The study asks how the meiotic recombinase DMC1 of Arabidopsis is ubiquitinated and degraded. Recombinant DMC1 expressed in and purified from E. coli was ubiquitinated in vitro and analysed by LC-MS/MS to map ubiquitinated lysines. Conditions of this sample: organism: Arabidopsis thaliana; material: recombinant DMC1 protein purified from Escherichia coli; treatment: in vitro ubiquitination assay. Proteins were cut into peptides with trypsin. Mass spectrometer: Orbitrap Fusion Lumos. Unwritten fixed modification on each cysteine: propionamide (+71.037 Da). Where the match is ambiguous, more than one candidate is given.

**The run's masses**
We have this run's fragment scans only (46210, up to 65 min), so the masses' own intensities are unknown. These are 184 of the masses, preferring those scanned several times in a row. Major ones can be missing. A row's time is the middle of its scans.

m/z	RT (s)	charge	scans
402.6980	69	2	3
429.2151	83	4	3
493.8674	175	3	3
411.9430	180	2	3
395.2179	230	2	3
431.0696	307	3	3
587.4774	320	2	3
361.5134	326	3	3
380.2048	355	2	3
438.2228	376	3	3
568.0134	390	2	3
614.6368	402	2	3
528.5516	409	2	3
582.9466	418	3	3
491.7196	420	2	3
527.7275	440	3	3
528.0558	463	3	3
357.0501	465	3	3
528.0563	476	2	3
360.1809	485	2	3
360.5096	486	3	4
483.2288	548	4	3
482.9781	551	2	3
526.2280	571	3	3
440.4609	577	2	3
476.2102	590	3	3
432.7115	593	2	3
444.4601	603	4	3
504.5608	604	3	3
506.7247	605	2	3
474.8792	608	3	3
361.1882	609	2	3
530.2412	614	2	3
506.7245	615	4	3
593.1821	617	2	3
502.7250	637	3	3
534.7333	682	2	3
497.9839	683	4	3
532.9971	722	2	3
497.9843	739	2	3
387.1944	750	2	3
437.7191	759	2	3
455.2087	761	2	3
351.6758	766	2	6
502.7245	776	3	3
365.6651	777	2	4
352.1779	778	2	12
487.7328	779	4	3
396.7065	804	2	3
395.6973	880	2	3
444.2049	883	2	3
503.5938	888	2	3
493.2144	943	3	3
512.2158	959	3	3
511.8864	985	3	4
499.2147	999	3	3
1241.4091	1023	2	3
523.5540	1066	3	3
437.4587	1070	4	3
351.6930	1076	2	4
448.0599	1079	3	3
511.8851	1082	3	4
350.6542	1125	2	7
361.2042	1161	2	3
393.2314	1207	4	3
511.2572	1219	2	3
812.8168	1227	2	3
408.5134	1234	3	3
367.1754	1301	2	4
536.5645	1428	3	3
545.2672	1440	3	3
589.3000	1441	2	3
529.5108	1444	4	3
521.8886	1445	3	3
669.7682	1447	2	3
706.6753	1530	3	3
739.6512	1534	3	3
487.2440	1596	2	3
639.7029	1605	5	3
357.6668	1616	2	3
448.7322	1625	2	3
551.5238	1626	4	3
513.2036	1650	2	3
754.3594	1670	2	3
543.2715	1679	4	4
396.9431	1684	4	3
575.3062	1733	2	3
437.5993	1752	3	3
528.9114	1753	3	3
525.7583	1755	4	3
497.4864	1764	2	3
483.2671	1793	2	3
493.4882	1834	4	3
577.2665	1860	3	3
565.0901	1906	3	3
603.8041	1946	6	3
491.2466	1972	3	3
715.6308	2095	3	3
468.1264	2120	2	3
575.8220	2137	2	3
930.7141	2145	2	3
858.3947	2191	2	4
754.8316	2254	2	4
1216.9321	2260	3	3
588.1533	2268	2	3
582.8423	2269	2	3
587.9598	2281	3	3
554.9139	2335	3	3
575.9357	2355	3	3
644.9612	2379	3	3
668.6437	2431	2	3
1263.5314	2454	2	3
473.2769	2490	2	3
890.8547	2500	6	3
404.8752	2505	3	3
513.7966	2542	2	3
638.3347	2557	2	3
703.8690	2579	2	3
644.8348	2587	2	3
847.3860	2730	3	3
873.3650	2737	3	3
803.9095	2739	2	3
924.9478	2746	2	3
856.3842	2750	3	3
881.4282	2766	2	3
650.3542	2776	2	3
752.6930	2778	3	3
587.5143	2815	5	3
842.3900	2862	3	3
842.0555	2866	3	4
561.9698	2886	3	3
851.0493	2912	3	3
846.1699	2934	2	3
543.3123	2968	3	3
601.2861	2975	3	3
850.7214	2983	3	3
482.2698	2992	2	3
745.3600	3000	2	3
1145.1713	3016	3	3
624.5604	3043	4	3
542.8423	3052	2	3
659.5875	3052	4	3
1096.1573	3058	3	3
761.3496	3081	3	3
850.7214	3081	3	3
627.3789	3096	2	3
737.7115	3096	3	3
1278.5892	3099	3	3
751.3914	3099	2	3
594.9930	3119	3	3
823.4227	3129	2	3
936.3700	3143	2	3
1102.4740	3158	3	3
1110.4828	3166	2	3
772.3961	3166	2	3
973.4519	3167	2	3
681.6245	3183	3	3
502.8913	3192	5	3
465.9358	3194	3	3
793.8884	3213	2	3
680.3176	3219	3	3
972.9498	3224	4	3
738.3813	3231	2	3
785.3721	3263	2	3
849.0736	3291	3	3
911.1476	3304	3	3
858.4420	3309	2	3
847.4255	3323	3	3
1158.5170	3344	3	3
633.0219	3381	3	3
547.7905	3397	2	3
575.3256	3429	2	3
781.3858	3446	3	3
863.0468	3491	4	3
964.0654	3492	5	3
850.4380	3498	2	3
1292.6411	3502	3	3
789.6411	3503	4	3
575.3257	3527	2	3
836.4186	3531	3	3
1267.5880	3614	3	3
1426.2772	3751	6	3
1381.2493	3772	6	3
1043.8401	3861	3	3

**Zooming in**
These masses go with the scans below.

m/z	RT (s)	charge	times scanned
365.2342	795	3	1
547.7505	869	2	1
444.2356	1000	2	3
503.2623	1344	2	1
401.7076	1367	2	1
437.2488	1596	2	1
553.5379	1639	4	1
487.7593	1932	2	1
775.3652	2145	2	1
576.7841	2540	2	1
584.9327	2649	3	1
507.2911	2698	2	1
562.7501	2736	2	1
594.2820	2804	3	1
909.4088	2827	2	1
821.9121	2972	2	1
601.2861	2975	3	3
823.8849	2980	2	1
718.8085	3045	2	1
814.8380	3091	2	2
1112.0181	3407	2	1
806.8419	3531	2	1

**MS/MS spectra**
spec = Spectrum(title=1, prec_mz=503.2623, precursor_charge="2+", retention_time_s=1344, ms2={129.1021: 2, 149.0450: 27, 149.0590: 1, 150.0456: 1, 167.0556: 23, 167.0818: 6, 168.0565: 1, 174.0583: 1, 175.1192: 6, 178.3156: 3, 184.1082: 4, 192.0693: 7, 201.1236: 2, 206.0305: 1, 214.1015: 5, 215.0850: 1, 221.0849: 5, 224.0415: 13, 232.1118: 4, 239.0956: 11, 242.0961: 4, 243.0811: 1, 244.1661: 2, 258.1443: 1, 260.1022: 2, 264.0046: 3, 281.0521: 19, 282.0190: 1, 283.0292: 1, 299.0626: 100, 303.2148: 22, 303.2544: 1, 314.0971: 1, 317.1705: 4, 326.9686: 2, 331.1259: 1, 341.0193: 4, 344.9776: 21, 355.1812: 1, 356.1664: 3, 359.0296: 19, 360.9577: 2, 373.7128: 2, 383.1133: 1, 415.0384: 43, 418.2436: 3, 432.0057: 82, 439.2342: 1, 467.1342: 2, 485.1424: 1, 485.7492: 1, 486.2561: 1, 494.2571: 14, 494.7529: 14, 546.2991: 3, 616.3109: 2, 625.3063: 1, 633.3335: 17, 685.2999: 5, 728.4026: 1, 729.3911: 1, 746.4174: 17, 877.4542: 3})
ID: no peptide assigned

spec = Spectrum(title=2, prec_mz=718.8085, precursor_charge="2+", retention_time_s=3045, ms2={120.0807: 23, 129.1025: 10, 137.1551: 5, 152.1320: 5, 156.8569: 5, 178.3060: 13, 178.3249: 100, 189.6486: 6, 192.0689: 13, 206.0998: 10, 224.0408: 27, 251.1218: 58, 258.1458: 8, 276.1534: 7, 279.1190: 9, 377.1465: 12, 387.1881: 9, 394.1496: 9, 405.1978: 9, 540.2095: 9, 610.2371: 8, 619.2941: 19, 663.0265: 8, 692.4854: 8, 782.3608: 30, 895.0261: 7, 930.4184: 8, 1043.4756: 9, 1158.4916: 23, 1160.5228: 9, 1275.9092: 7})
ID: MFDNFYDVEEK, 0.99
Annotation:
120.0807 → imm F
129.1025 → y1-H2O
251.1218 → a2
258.1458 → y2-H2O
276.1534 → y2
279.1190 → b2
377.1465 → int FDN
387.1881 → y3-H2O
394.1496 → b3
405.1978 → y3
540.2095 → int DNFY
619.2941 → y5
782.3608 → y6
1043.4756 → y8
1158.4916 → y9

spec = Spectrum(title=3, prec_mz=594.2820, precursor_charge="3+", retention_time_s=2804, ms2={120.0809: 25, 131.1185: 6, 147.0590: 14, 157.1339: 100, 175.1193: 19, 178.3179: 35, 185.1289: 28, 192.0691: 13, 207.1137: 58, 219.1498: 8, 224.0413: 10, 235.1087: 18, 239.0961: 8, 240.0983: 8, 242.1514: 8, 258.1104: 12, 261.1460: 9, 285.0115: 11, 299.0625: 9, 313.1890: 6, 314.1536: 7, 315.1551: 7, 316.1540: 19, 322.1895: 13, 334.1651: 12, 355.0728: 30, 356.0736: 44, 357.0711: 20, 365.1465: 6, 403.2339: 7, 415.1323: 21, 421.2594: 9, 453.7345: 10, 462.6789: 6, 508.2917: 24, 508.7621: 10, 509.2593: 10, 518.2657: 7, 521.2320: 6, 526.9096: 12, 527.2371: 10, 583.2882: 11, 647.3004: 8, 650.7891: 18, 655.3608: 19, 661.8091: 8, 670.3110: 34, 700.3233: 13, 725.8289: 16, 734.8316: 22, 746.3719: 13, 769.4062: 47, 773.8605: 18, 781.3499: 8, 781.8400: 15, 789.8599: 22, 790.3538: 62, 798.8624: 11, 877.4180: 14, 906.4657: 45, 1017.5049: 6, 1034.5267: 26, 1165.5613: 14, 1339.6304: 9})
ID: ALQECMQHNFSVFR, 0.99
Annotation:
120.0809 → imm F
157.1339 → a2
175.1193 → y1
185.1289 → b2
240.0983 → int QE-H2O
242.1514 → int LQ
258.1104 → int QE
313.1890 → b3
322.1895 → y2
421.2594 → y3
453.7345 → y7 2+
508.2917 → y4
508.7621 → y8-H2O 2+
509.2593 → y8-H2O 2+ isotope
527.2371 → int QHNF
583.2882 → y9 2+
655.3608 → y5
670.3110 → y10 2+
725.8289 → y11-H2O 2+
734.8316 → y11 2+
769.4062 → y6
789.8599 → y12-H2O 2+
790.3538 → y12-NH3 2+
798.8624 → y12 2+
906.4657 → y7
1017.5049 → y8-NH3
1034.5267 → y8
1165.5613 → y9
Probably co-isolated: SFFVGNDHMVEDVER (3+, m/z 594.28): b2 235.1087, y3 403.2339, y5 647.3004, y6 746.3719, y7 877.4180

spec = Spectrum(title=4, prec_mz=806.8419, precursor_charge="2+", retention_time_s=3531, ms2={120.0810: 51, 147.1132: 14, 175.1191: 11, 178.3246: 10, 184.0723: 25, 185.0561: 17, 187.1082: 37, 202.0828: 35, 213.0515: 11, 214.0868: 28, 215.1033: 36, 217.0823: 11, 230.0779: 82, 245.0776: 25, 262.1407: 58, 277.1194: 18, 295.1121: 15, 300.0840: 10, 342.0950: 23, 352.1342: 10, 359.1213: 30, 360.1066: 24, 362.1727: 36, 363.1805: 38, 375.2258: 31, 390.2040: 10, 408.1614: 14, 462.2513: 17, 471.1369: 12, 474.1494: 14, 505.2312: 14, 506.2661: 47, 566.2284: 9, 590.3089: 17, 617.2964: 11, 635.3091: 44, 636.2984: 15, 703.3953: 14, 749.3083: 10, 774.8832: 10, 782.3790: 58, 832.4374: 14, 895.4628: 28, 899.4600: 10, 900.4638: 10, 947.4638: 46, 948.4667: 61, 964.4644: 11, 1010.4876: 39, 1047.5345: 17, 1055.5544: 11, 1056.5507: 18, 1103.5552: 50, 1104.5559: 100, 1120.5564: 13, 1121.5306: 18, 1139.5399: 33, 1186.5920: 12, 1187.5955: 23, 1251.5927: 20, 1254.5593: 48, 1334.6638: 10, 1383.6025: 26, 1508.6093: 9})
ID: NDEDEDLFEMIDK, 0.99
Annotation:
120.0810 → imm F
147.1132 → y1
202.0828 → a2
213.0515 → b2-NH3
217.0823 → int DE-CO
230.0779 → b2
245.0776 → int DE
262.1407 → y2
277.1194 → int FE
342.0950 → b3-NH3
359.1213 → b3
360.1066 → int DED
375.2258 → y3
390.2040 → int LFE
408.1614 → int FEM
474.1494 → b4
505.2312 → int EDLF
506.2661 → y4
617.2964 → y5-H2O
635.3091 → y5
782.3790 → y6
895.4628 → y7
1010.4876 → y8
1121.5306 → y9-H2O
1139.5399 → y9
1254.5593 → y10
1383.6025 → y11

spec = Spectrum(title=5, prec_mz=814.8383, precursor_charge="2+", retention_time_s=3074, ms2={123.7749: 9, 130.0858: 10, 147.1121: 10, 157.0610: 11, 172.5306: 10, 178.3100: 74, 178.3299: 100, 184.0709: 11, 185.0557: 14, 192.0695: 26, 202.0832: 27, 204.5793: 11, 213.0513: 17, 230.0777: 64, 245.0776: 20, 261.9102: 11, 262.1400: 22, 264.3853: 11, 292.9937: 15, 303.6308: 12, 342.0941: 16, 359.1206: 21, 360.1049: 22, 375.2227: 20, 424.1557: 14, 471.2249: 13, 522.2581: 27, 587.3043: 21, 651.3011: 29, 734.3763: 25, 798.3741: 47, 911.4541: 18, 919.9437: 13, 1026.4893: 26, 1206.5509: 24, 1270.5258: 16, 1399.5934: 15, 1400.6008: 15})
Against scan 4, this peptide measures about 15.99 Da heavier. The peaks in common include scan 4's b2, b3, y1, y2 and y3. Shifted by that mass: scan 4's y4 to 522.2581, y5 to 651.3011, y6 to 798.3741, y7 to 911.4541, y8 to 1026.4893.
ID: NDEDEDLFEM(ox)IDK, 0.99
Annotation:
130.0858 → y1-NH3
147.1121 → y1
202.0832 → a2
213.0513 → b2-NH3
230.0777 → b2
245.0776 → int DE
262.1400 → y2
342.0941 → b3-NH3
359.1206 → b3
360.1049 → int DED
375.2227 → y3
424.1557 → int FEM(ox)
522.2581 → y4
587.3043 → y5-CH4SO
651.3011 → y5
734.3763 → y6-CH4SO
798.3741 → y6
911.4541 → y7
1026.4893 → y8
1206.5509 → y10-CH4SO
1399.5934 → y11
1400.6008 → y11 isotope

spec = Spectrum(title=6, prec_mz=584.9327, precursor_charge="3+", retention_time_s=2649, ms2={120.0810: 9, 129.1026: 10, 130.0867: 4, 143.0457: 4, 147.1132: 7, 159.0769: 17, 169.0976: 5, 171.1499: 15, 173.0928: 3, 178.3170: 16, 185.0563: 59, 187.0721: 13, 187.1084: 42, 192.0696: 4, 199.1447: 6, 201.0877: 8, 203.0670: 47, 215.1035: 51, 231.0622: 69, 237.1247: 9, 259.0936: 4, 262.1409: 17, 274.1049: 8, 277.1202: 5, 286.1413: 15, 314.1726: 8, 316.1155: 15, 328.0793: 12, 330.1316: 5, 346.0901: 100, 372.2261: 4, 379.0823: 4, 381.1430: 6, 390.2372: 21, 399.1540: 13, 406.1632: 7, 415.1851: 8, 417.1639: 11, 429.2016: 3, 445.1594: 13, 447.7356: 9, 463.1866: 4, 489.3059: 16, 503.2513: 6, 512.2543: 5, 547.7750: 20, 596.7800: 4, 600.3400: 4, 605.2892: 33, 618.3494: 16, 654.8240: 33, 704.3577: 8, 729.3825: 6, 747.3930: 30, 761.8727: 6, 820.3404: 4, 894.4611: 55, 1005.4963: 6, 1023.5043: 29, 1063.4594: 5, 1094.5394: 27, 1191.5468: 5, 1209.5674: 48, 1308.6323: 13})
ID: DDDVVDAEFEEVKDK, 0.99
Annotation:
120.0810 → imm F
129.1026 → y1-H2O
130.0867 → y1-NH3
147.1132 → y1
159.0769 → int DA-CO
171.1499 → int VV-CO
173.0928 → int AE-CO
187.0721 → int DA
187.1084 → y3-NH3 2+
199.1447 → int VV
201.0877 → int AE
203.0670 → a2
215.1035 → int DV
231.0622 → b2
259.0936 → int EE
262.1409 → y2
277.1202 → int EF
286.1413 → int VDA
314.1726 → int DVV
316.1155 → int DAE
328.0793 → b3-H2O
330.1316 → int DDV
346.0901 → b3
372.2261 → y3-H2O
390.2372 → y3
406.1632 → int EFE
415.1851 → int VDAE
417.1639 → a4
429.2016 → int DDVV
445.1594 → b4
447.7356 → y7 2+
463.1866 → int DAEF
489.3059 → y4
503.2513 → y8-H2O 2+
512.2543 → y8 2+
547.7750 → y9 2+
596.7800 → y10-NH3 2+
600.3400 → y5-H2O
605.2892 → y10 2+
618.3494 → y5
654.8240 → y11 2+
704.3577 → y12 2+
729.3825 → y6-H2O
747.3930 → y6
761.8727 → y13 2+
894.4611 → y7
1005.4963 → y8-H2O
1023.5043 → y8
1094.5394 → y9
1209.5674 → y10
1308.6323 → y11

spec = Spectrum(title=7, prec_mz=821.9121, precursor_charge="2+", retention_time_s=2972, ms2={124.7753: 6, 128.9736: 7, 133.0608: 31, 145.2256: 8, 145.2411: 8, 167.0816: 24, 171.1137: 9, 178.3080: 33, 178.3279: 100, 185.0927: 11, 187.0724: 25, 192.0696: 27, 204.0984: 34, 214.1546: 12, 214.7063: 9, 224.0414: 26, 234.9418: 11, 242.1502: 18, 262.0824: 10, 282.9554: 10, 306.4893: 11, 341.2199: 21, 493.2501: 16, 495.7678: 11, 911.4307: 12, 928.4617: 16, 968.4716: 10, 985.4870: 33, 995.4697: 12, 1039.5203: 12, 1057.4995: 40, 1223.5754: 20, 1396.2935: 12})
ID: QIVLNCGEEPSVVAN, 0.90
Annotation:
133.0608 → y1
187.0724 → y2-NH3
204.0984 → y2
214.1546 → a2
242.1502 → b2
341.2199 → b3
911.4307 → b8-NH3
928.4617 → b8
1057.4995 → b9
1223.5754 → b11-H2O

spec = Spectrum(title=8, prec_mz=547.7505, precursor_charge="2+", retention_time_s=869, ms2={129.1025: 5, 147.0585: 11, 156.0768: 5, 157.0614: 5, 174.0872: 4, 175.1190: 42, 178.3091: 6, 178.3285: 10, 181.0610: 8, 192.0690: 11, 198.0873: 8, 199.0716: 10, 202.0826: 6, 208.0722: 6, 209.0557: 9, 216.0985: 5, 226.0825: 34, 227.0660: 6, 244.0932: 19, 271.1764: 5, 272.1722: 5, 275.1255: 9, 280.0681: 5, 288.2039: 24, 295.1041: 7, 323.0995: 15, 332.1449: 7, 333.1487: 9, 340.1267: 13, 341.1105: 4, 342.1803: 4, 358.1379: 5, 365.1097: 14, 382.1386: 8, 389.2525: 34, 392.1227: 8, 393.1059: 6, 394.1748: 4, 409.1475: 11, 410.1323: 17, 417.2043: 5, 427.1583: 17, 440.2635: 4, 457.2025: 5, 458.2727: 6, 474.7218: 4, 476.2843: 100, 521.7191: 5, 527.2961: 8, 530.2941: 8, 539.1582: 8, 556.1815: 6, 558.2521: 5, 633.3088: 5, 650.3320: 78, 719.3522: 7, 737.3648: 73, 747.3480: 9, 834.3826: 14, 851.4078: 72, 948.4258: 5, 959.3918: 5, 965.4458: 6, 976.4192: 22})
ID: ENNSCSTLR, 0.99
Annotation:
174.0872 → int NS-CO
175.1190 → y1
202.0826 → int NS
216.0985 → a2
226.0825 → b2-H2O
227.0660 → b2-NH3
244.0932 → b2
271.1764 → y2-NH3
288.2039 → y2
340.1267 → b3-H2O
341.1105 → b3-NH3
358.1379 → b3
389.2525 → y3
417.2043 → y7-H2O 2+
427.1583 → b4-H2O
458.2727 → y4-H2O
476.2843 → y4
633.3088 → y5-NH3
650.3320 → y5
719.3522 → y6-H2O
737.3648 → y6
834.3826 → y7-NH3
851.4078 → y7
948.4258 → y8-NH3
965.4458 → y8

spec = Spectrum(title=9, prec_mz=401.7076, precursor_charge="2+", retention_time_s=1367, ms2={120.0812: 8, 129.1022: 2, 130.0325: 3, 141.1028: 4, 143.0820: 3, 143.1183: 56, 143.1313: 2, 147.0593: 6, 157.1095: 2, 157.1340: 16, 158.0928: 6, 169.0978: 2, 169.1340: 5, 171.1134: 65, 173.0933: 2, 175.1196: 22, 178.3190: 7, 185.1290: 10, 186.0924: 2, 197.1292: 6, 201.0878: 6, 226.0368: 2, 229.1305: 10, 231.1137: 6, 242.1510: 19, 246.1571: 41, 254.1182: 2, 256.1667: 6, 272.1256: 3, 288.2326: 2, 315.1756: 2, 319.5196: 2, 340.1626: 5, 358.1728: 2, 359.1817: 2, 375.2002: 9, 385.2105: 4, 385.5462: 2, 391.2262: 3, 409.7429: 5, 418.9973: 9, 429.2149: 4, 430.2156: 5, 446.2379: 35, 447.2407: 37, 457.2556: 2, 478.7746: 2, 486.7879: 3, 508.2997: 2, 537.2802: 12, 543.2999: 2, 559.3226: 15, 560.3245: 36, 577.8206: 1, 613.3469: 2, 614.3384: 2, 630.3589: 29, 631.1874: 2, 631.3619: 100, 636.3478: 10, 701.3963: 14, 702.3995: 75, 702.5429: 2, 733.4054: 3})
ID: AVADAEAR, 0.85
Annotation:
143.1183 → a2
157.1095 → y1-H2O
158.0928 → y1-NH3
171.1134 → b2
175.1196 → y1
229.1305 → y2-NH3
242.1510 → b3
246.1571 → y2
272.1256 → int AEA
358.1728 → y3-NH3
375.2002 → y3
429.2149 → y4-NH3
446.2379 → y4

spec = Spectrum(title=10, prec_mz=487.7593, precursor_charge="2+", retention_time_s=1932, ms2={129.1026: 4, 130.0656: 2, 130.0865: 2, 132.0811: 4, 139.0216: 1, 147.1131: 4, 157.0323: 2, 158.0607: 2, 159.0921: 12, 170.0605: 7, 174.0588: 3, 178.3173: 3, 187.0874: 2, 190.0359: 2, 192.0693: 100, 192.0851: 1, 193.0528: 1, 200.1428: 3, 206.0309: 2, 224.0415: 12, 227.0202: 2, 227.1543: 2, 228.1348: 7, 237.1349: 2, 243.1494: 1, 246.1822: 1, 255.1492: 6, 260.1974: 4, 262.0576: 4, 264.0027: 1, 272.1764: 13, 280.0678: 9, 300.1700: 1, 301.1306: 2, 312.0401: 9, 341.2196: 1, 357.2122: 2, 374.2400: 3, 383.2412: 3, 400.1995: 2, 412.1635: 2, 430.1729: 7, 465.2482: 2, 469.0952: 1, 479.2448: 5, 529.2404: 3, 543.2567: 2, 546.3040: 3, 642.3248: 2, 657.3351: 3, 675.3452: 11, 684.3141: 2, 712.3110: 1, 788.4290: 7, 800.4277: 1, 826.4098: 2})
ID: WIEYHVK, 0.95
Annotation:
129.1026 → y1-H2O
130.0865 → y1-NH3
147.1131 → y1
159.0921 → imm W
246.1822 → y2
272.1764 → a2
300.1700 → b2
383.2412 → y3
400.1995 → int YHV
412.1635 → int EYH-H2O
430.1729 → int EYH
479.2448 → precursor-NH3 2+
529.2404 → int EYHV
543.2567 → int IEYH
546.3040 → y4
657.3351 → y5-H2O
675.3452 → y5
788.4290 → y6

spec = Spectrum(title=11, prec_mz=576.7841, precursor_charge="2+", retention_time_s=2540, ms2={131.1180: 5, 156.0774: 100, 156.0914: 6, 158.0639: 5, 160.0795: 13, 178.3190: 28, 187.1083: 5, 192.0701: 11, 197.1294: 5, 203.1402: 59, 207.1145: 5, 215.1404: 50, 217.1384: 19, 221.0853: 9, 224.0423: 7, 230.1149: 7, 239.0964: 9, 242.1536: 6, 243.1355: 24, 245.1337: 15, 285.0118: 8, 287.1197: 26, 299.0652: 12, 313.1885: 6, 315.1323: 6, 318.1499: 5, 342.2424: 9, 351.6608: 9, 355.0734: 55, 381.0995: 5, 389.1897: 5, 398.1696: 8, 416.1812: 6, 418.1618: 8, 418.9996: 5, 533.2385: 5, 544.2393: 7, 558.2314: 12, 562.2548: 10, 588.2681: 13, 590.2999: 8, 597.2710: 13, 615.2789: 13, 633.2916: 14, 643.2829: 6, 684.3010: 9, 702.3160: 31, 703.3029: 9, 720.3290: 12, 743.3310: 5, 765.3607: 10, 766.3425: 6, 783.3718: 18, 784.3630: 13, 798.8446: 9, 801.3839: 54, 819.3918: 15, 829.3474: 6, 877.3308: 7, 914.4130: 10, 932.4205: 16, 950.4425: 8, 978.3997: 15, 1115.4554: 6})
ID: SGSTTQASVMLA, 0.90
Annotation:
203.1402 → y2
315.1323 → b4-H2O
318.1499 → int SVM
389.1897 → int ASVM
416.1812 → b5-H2O
544.2393 → b6-H2O
562.2548 → b6
615.2789 → b7-H2O
633.2916 → b7
702.3160 → b8-H2O
703.3029 → b8-NH3
720.3290 → b8
801.3839 → b9-H2O
819.3918 → b9
932.4205 → b10-H2O
950.4425 → b10

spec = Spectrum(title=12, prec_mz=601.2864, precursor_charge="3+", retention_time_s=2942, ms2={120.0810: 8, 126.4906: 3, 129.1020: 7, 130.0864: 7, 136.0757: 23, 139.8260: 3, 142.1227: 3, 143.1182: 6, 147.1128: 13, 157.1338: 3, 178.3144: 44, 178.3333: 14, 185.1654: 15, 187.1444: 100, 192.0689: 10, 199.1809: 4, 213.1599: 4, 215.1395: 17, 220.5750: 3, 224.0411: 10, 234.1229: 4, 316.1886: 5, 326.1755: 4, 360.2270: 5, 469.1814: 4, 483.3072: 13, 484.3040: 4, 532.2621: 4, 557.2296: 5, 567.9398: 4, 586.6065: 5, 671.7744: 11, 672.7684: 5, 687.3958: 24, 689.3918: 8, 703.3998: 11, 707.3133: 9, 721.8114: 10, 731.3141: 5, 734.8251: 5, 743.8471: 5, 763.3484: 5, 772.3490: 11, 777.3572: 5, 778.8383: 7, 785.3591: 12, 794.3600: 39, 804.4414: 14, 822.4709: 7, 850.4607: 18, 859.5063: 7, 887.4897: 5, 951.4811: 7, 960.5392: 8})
ID: unknown

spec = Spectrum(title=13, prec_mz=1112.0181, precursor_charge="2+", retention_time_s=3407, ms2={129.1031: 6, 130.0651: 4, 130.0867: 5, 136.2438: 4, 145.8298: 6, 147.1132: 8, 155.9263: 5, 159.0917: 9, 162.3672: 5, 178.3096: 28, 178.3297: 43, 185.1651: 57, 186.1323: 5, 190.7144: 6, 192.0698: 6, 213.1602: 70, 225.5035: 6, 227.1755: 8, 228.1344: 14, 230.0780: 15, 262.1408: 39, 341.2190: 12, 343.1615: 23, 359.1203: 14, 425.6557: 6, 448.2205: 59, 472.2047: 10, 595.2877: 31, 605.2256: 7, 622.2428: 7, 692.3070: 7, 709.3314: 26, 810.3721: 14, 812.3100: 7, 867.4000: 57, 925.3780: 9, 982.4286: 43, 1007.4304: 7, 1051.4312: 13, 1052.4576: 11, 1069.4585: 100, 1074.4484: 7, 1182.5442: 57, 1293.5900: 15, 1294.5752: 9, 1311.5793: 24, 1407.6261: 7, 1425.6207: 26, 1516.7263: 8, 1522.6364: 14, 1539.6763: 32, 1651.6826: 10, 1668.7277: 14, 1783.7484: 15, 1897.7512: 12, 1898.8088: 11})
ID: VLLNDENNELSDGTNFWDK, 0.99
Annotation:
129.1031 → y1-H2O
130.0867 → y1-NH3
147.1132 → y1
159.0917 → imm W
185.1651 → a2
213.1602 → b2
227.1755 → int LL
228.1344 → int LN
230.0780 → int ND
262.1408 → y2
341.2190 → int LLN
343.1615 → int LND
359.1203 → int NDE
448.2205 → y3
472.2047 → int LNDE
595.2877 → y4
692.3070 → y5-NH3
709.3314 → y5
810.3721 → y6
867.4000 → y7
982.4286 → y8
1069.4585 → y9
1182.5442 → y10
1293.5900 → y11-H2O
1294.5752 → y11-NH3
1311.5793 → y11
1407.6261 → y12-H2O
1425.6207 → y12
1522.6364 → y13-NH3
1539.6763 → y13
1651.6826 → y14-NH3
1668.7277 → y14
1783.7484 → y15

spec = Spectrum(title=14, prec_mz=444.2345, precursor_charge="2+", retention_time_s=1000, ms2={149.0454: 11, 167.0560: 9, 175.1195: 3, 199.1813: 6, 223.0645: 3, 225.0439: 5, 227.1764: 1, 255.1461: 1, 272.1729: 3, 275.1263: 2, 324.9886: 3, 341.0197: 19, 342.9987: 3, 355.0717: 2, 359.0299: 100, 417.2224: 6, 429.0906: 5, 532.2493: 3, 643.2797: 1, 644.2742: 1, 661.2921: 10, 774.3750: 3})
ID: IIEN(deam)AGNR, 0.95
Annotation:
175.1195 → y1
199.1813 → a2
227.1764 → b2
417.2224 → y4
532.2493 → y5
643.2797 → y6-H2O
661.2921 → y6
774.3750 → y7

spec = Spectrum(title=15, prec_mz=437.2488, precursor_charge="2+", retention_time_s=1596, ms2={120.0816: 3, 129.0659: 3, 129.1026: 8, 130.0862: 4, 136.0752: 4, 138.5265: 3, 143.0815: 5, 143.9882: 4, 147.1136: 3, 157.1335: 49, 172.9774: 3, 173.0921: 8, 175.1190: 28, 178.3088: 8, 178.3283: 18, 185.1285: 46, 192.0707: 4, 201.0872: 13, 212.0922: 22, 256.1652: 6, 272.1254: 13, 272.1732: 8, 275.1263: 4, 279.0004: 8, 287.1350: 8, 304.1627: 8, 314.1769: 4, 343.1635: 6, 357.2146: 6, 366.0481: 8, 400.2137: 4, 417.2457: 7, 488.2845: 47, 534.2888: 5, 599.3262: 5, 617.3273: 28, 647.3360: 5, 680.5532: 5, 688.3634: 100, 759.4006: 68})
ID: LAAEAIER with an M+1 precursor, 0.99
Annotation:
143.0815 → int AA
157.1335 → a2
173.0921 → int AE-CO
175.1190 → y1
185.1285 → b2
201.0872 → int AE
256.1652 → b3
272.1254 → int AAE
287.1350 → y2-NH3
304.1627 → y2
343.1635 → int AAEA
417.2457 → y3
488.2845 → y4
617.3273 → y5
688.3634 → y6
759.4006 → y7

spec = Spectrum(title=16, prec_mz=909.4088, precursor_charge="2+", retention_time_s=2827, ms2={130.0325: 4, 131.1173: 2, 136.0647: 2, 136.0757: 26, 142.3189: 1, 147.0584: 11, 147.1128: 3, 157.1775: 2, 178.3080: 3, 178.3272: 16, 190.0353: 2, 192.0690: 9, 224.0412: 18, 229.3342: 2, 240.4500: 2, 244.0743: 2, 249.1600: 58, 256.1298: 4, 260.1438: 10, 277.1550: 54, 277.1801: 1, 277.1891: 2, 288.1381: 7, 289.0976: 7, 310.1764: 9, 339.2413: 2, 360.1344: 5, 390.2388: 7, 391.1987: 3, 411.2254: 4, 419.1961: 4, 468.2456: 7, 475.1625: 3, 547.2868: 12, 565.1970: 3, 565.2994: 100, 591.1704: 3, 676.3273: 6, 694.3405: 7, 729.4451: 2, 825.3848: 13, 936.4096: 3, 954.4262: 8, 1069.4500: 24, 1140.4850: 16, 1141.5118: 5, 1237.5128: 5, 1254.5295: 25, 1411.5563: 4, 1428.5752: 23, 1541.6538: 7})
ID: YLLCNADEMEPGTYK, 0.99
Annotation:
136.0757 → imm Y
147.1128 → y1
249.1600 → a2
256.1298 → int PGT
260.1438 → int LC-CO
277.1550 → b2
288.1381 → int LC
289.0976 → int CN
310.1764 → y2
360.1344 → int CNA
390.2388 → b3
411.2254 → y3
468.2456 → y4
475.1625 → int CNAD
547.2868 → y5-H2O
565.2994 → y5
676.3273 → y6-H2O
694.3405 → y6
825.3848 → y7
936.4096 → y8-H2O
954.4262 → y8
1069.4500 → y9
1140.4850 → y10
1237.5128 → y11-NH3
1254.5295 → y11
1411.5563 → y12-NH3
1428.5752 → y12
1541.6538 → y13

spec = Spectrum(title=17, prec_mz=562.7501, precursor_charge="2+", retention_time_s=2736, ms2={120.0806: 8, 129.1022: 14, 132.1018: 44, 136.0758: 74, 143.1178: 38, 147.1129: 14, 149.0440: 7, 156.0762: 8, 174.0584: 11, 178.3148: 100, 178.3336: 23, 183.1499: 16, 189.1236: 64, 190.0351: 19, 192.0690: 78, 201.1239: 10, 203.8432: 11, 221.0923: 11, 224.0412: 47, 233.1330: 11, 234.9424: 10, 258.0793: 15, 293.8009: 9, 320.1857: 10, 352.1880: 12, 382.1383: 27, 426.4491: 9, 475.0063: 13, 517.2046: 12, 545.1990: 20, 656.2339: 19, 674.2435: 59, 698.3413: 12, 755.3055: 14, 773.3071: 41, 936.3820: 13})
ID: EDHYEVYGL, 0.99
Annotation:
132.1018 → y1
136.0758 → imm Y
189.1236 → y2
221.0923 → int YG
352.1880 → y3
382.1383 → b3
517.2046 → a4
545.1990 → b4
656.2339 → b5-H2O
674.2435 → b5
755.3055 → b6-H2O
773.3071 → b6
936.3820 → b7

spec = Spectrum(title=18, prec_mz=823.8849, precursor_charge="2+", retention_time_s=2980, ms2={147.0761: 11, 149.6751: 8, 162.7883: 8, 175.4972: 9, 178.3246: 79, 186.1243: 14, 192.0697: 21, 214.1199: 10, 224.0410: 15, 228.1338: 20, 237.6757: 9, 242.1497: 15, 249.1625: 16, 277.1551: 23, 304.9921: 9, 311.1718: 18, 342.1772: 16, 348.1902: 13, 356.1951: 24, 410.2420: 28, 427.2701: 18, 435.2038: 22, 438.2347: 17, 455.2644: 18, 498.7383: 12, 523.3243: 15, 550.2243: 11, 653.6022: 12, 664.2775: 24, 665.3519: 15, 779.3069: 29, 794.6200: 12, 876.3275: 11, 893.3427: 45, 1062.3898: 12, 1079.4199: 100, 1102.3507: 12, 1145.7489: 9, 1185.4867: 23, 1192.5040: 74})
ID: AGINVLWNDNDGGCK, 0.99
Annotation:
186.1243 → int NV-CO
214.1199 → int NV
228.1338 → int IN
242.1497 → b3
356.1951 → b4
427.2701 → a5
435.2038 → y4
438.2347 → b5-NH3
455.2644 → b5
550.2243 → y5
664.2775 → y6
779.3069 → y7
876.3275 → y8-NH3
893.3427 → y8
1062.3898 → y9-NH3
1079.4199 → y9
1192.5040 → y10

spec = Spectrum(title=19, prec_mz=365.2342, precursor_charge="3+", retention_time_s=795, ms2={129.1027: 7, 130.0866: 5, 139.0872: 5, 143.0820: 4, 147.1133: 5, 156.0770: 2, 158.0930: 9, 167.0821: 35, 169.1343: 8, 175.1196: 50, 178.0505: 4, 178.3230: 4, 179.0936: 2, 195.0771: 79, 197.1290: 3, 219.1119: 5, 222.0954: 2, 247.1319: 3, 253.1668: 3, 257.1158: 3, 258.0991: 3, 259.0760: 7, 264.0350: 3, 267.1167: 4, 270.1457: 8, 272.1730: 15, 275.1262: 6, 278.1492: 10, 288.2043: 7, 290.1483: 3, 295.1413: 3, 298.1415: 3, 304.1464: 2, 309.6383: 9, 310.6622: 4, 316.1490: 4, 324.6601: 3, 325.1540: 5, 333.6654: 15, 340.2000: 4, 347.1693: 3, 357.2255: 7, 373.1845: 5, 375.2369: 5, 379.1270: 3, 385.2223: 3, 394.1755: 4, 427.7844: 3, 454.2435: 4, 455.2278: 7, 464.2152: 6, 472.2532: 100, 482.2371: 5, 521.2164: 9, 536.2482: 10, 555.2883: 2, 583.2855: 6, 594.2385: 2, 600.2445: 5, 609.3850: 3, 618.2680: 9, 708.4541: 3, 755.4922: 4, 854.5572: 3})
ID: AAPVIRPNKK, 0.90
Annotation:
129.1027 → y1-H2O
130.0866 → y1-NH3
143.0820 → b2
147.1133 → y1
427.7844 → y7 2+
755.4922 → y6
854.5572 → y7

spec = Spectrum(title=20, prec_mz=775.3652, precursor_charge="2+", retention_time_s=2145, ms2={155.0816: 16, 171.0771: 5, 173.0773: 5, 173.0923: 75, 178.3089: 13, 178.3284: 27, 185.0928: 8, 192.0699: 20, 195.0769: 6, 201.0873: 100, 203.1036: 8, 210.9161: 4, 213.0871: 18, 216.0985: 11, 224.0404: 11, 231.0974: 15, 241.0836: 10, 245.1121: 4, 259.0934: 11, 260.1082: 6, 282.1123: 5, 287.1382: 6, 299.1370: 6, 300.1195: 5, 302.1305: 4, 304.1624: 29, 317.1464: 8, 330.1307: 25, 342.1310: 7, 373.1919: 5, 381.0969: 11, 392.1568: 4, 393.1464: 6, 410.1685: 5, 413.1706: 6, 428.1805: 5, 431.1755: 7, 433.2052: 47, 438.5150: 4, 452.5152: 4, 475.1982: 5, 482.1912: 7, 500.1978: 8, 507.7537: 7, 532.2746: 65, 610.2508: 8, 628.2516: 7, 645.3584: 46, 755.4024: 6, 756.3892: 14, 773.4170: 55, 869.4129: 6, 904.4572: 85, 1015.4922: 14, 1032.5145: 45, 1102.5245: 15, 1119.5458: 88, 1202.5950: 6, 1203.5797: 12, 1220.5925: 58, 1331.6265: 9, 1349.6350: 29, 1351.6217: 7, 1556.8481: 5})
ID: AEETSQMQLVERE, 0.99
Annotation:
173.0923 → a2
201.0873 → b2
203.1036 → int ET-CO
213.0871 → int ET-H2O
216.0985 → int SQ
231.0974 → int ET
241.0836 → int EE-H2O
259.0934 → int EE
260.1082 → int QM
287.1382 → y2-NH3
299.1370 → int TSQ-H2O
304.1624 → y2
317.1464 → int TSQ
330.1307 → b3
373.1919 → int MQL
413.1706 → b4-H2O
431.1755 → b4
433.2052 → y3
475.1982 → int SQMQ
500.1978 → b5-H2O
507.7537 → y8-H2O 2+
532.2746 → y4
628.2516 → b6-H2O
645.3584 → y5
755.4024 → y6-H2O
756.3892 → y6-NH3
773.4170 → y6
904.4572 → y7
1015.4922 → y8-NH3
1032.5145 → y8
1102.5245 → y9-NH3
1119.5458 → y9
1202.5950 → y10-H2O
1203.5797 → y10-NH3
1220.5925 → y10
1331.6265 → y11-H2O
1349.6350 → y11

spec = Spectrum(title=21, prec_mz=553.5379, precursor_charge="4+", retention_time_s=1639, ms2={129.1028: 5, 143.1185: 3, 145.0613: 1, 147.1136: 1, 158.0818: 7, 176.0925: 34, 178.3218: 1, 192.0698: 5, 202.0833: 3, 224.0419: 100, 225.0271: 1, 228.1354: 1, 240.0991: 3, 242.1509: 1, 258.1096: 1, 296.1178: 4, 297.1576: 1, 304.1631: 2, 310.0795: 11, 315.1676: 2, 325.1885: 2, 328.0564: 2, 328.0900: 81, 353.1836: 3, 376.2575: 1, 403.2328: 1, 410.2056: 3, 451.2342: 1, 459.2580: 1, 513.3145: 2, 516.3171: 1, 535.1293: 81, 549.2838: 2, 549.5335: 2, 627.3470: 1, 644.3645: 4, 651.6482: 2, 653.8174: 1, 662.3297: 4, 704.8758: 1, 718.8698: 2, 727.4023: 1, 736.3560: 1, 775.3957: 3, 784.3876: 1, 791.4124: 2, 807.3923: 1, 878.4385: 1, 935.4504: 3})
ID: KLQEAGIHTCNGLMMHTKK, 0.90
Annotation:
129.1028 → y1-H2O
147.1136 → y1
376.2575 → y3
513.3145 → y4
549.2838 → precursor-NH3 4+
549.5335 → precursor-NH3 4+ isotope
627.3470 → b6
644.3645 → y5
653.8174 → b12-NH3 2+
662.3297 → b12 2+
718.8698 → b13 2+
736.3560 → y12 2+
775.3957 → y6
784.3876 → b14 2+

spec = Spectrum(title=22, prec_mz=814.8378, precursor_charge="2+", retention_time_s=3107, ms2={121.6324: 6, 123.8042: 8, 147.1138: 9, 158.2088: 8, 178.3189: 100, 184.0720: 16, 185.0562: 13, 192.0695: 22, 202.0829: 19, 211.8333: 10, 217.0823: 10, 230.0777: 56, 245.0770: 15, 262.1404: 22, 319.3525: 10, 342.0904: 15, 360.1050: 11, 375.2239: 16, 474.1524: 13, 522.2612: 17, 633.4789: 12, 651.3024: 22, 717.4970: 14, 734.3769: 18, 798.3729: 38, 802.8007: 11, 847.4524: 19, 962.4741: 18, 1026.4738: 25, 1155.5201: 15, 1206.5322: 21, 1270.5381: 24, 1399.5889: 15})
The same precursor as scan 5. Shared peaks include that scan's y1, y2, y3, y4, y5, y6, y8 and y11.
ID: NDEDEDLFEM(ox)IDK, 0.99
Annotation:
147.1138 → y1
202.0829 → a2
217.0823 → int DE-CO
230.0777 → b2
245.0770 → int DE
262.1404 → y2
342.0904 → b3-NH3
360.1050 → int DED
375.2239 → y3
474.1524 → b4
522.2612 → y4
651.3024 → y5
734.3769 → y6-CH4SO
798.3729 → y6
847.4524 → y7-CH4SO
1026.4738 → y8
1155.5201 → y9
1270.5381 → y10
1399.5889 → y11

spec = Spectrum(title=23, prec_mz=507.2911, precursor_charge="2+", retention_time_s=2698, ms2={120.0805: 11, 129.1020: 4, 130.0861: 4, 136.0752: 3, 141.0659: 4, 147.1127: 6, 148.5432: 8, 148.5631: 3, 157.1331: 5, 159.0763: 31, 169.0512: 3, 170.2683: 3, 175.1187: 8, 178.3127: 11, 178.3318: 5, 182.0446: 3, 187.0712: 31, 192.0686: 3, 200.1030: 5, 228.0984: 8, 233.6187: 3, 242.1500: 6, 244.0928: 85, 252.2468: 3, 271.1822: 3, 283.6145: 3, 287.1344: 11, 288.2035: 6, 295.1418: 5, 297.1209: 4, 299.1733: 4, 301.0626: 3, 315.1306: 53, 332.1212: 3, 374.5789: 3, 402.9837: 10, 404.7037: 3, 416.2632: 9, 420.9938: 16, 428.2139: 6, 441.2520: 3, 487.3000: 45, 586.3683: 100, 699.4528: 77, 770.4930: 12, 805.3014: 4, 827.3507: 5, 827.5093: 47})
ID: DAGAIVAQLR, 0.99
Annotation:
159.0763 → a2
175.1187 → y1
187.0712 → b2
200.1030 → int AQ
242.1500 → int QL
244.0928 → b3
287.1344 → a4
288.2035 → y2
297.1209 → b4-H2O
299.1733 → int VAQ
315.1306 → b4
416.2632 → y3
428.2139 → b5
487.3000 → y4
586.3683 → y5
699.4528 → y6
770.4930 → y7
827.5093 → y8

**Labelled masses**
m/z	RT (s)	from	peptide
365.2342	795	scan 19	AAPVIRPNKK
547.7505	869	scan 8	ENNSCSTLR
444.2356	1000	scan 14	IIEN(deam)AGNR
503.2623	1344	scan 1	unknown
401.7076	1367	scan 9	AVADAEAR
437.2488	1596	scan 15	LAAEAIER with an M+1 precursor
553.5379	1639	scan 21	KLQEAGIHTCNGLMMHTKK
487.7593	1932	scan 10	WIEYHVK
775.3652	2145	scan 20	AEETSQMQLVERE
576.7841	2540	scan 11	SGSTTQASVMLA
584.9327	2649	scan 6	DDDVVDAEFEEVKDK
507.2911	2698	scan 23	DAGAIVAQLR
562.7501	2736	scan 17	EDHYEVYGL
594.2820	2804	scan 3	ALQECMQHNFSVFR
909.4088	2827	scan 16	YLLCNADEMEPGTYK
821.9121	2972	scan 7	QIVLNCGEEPSVVAN
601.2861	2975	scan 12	unknown
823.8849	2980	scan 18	AGINVLWNDNDGGCK
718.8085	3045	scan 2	MFDNFYDVEEK
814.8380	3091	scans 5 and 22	NDEDEDLFEM(ox)IDK
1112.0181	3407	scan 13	VLLNDENNELSDGTNFWDK
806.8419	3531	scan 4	NDEDEDLFEMIDK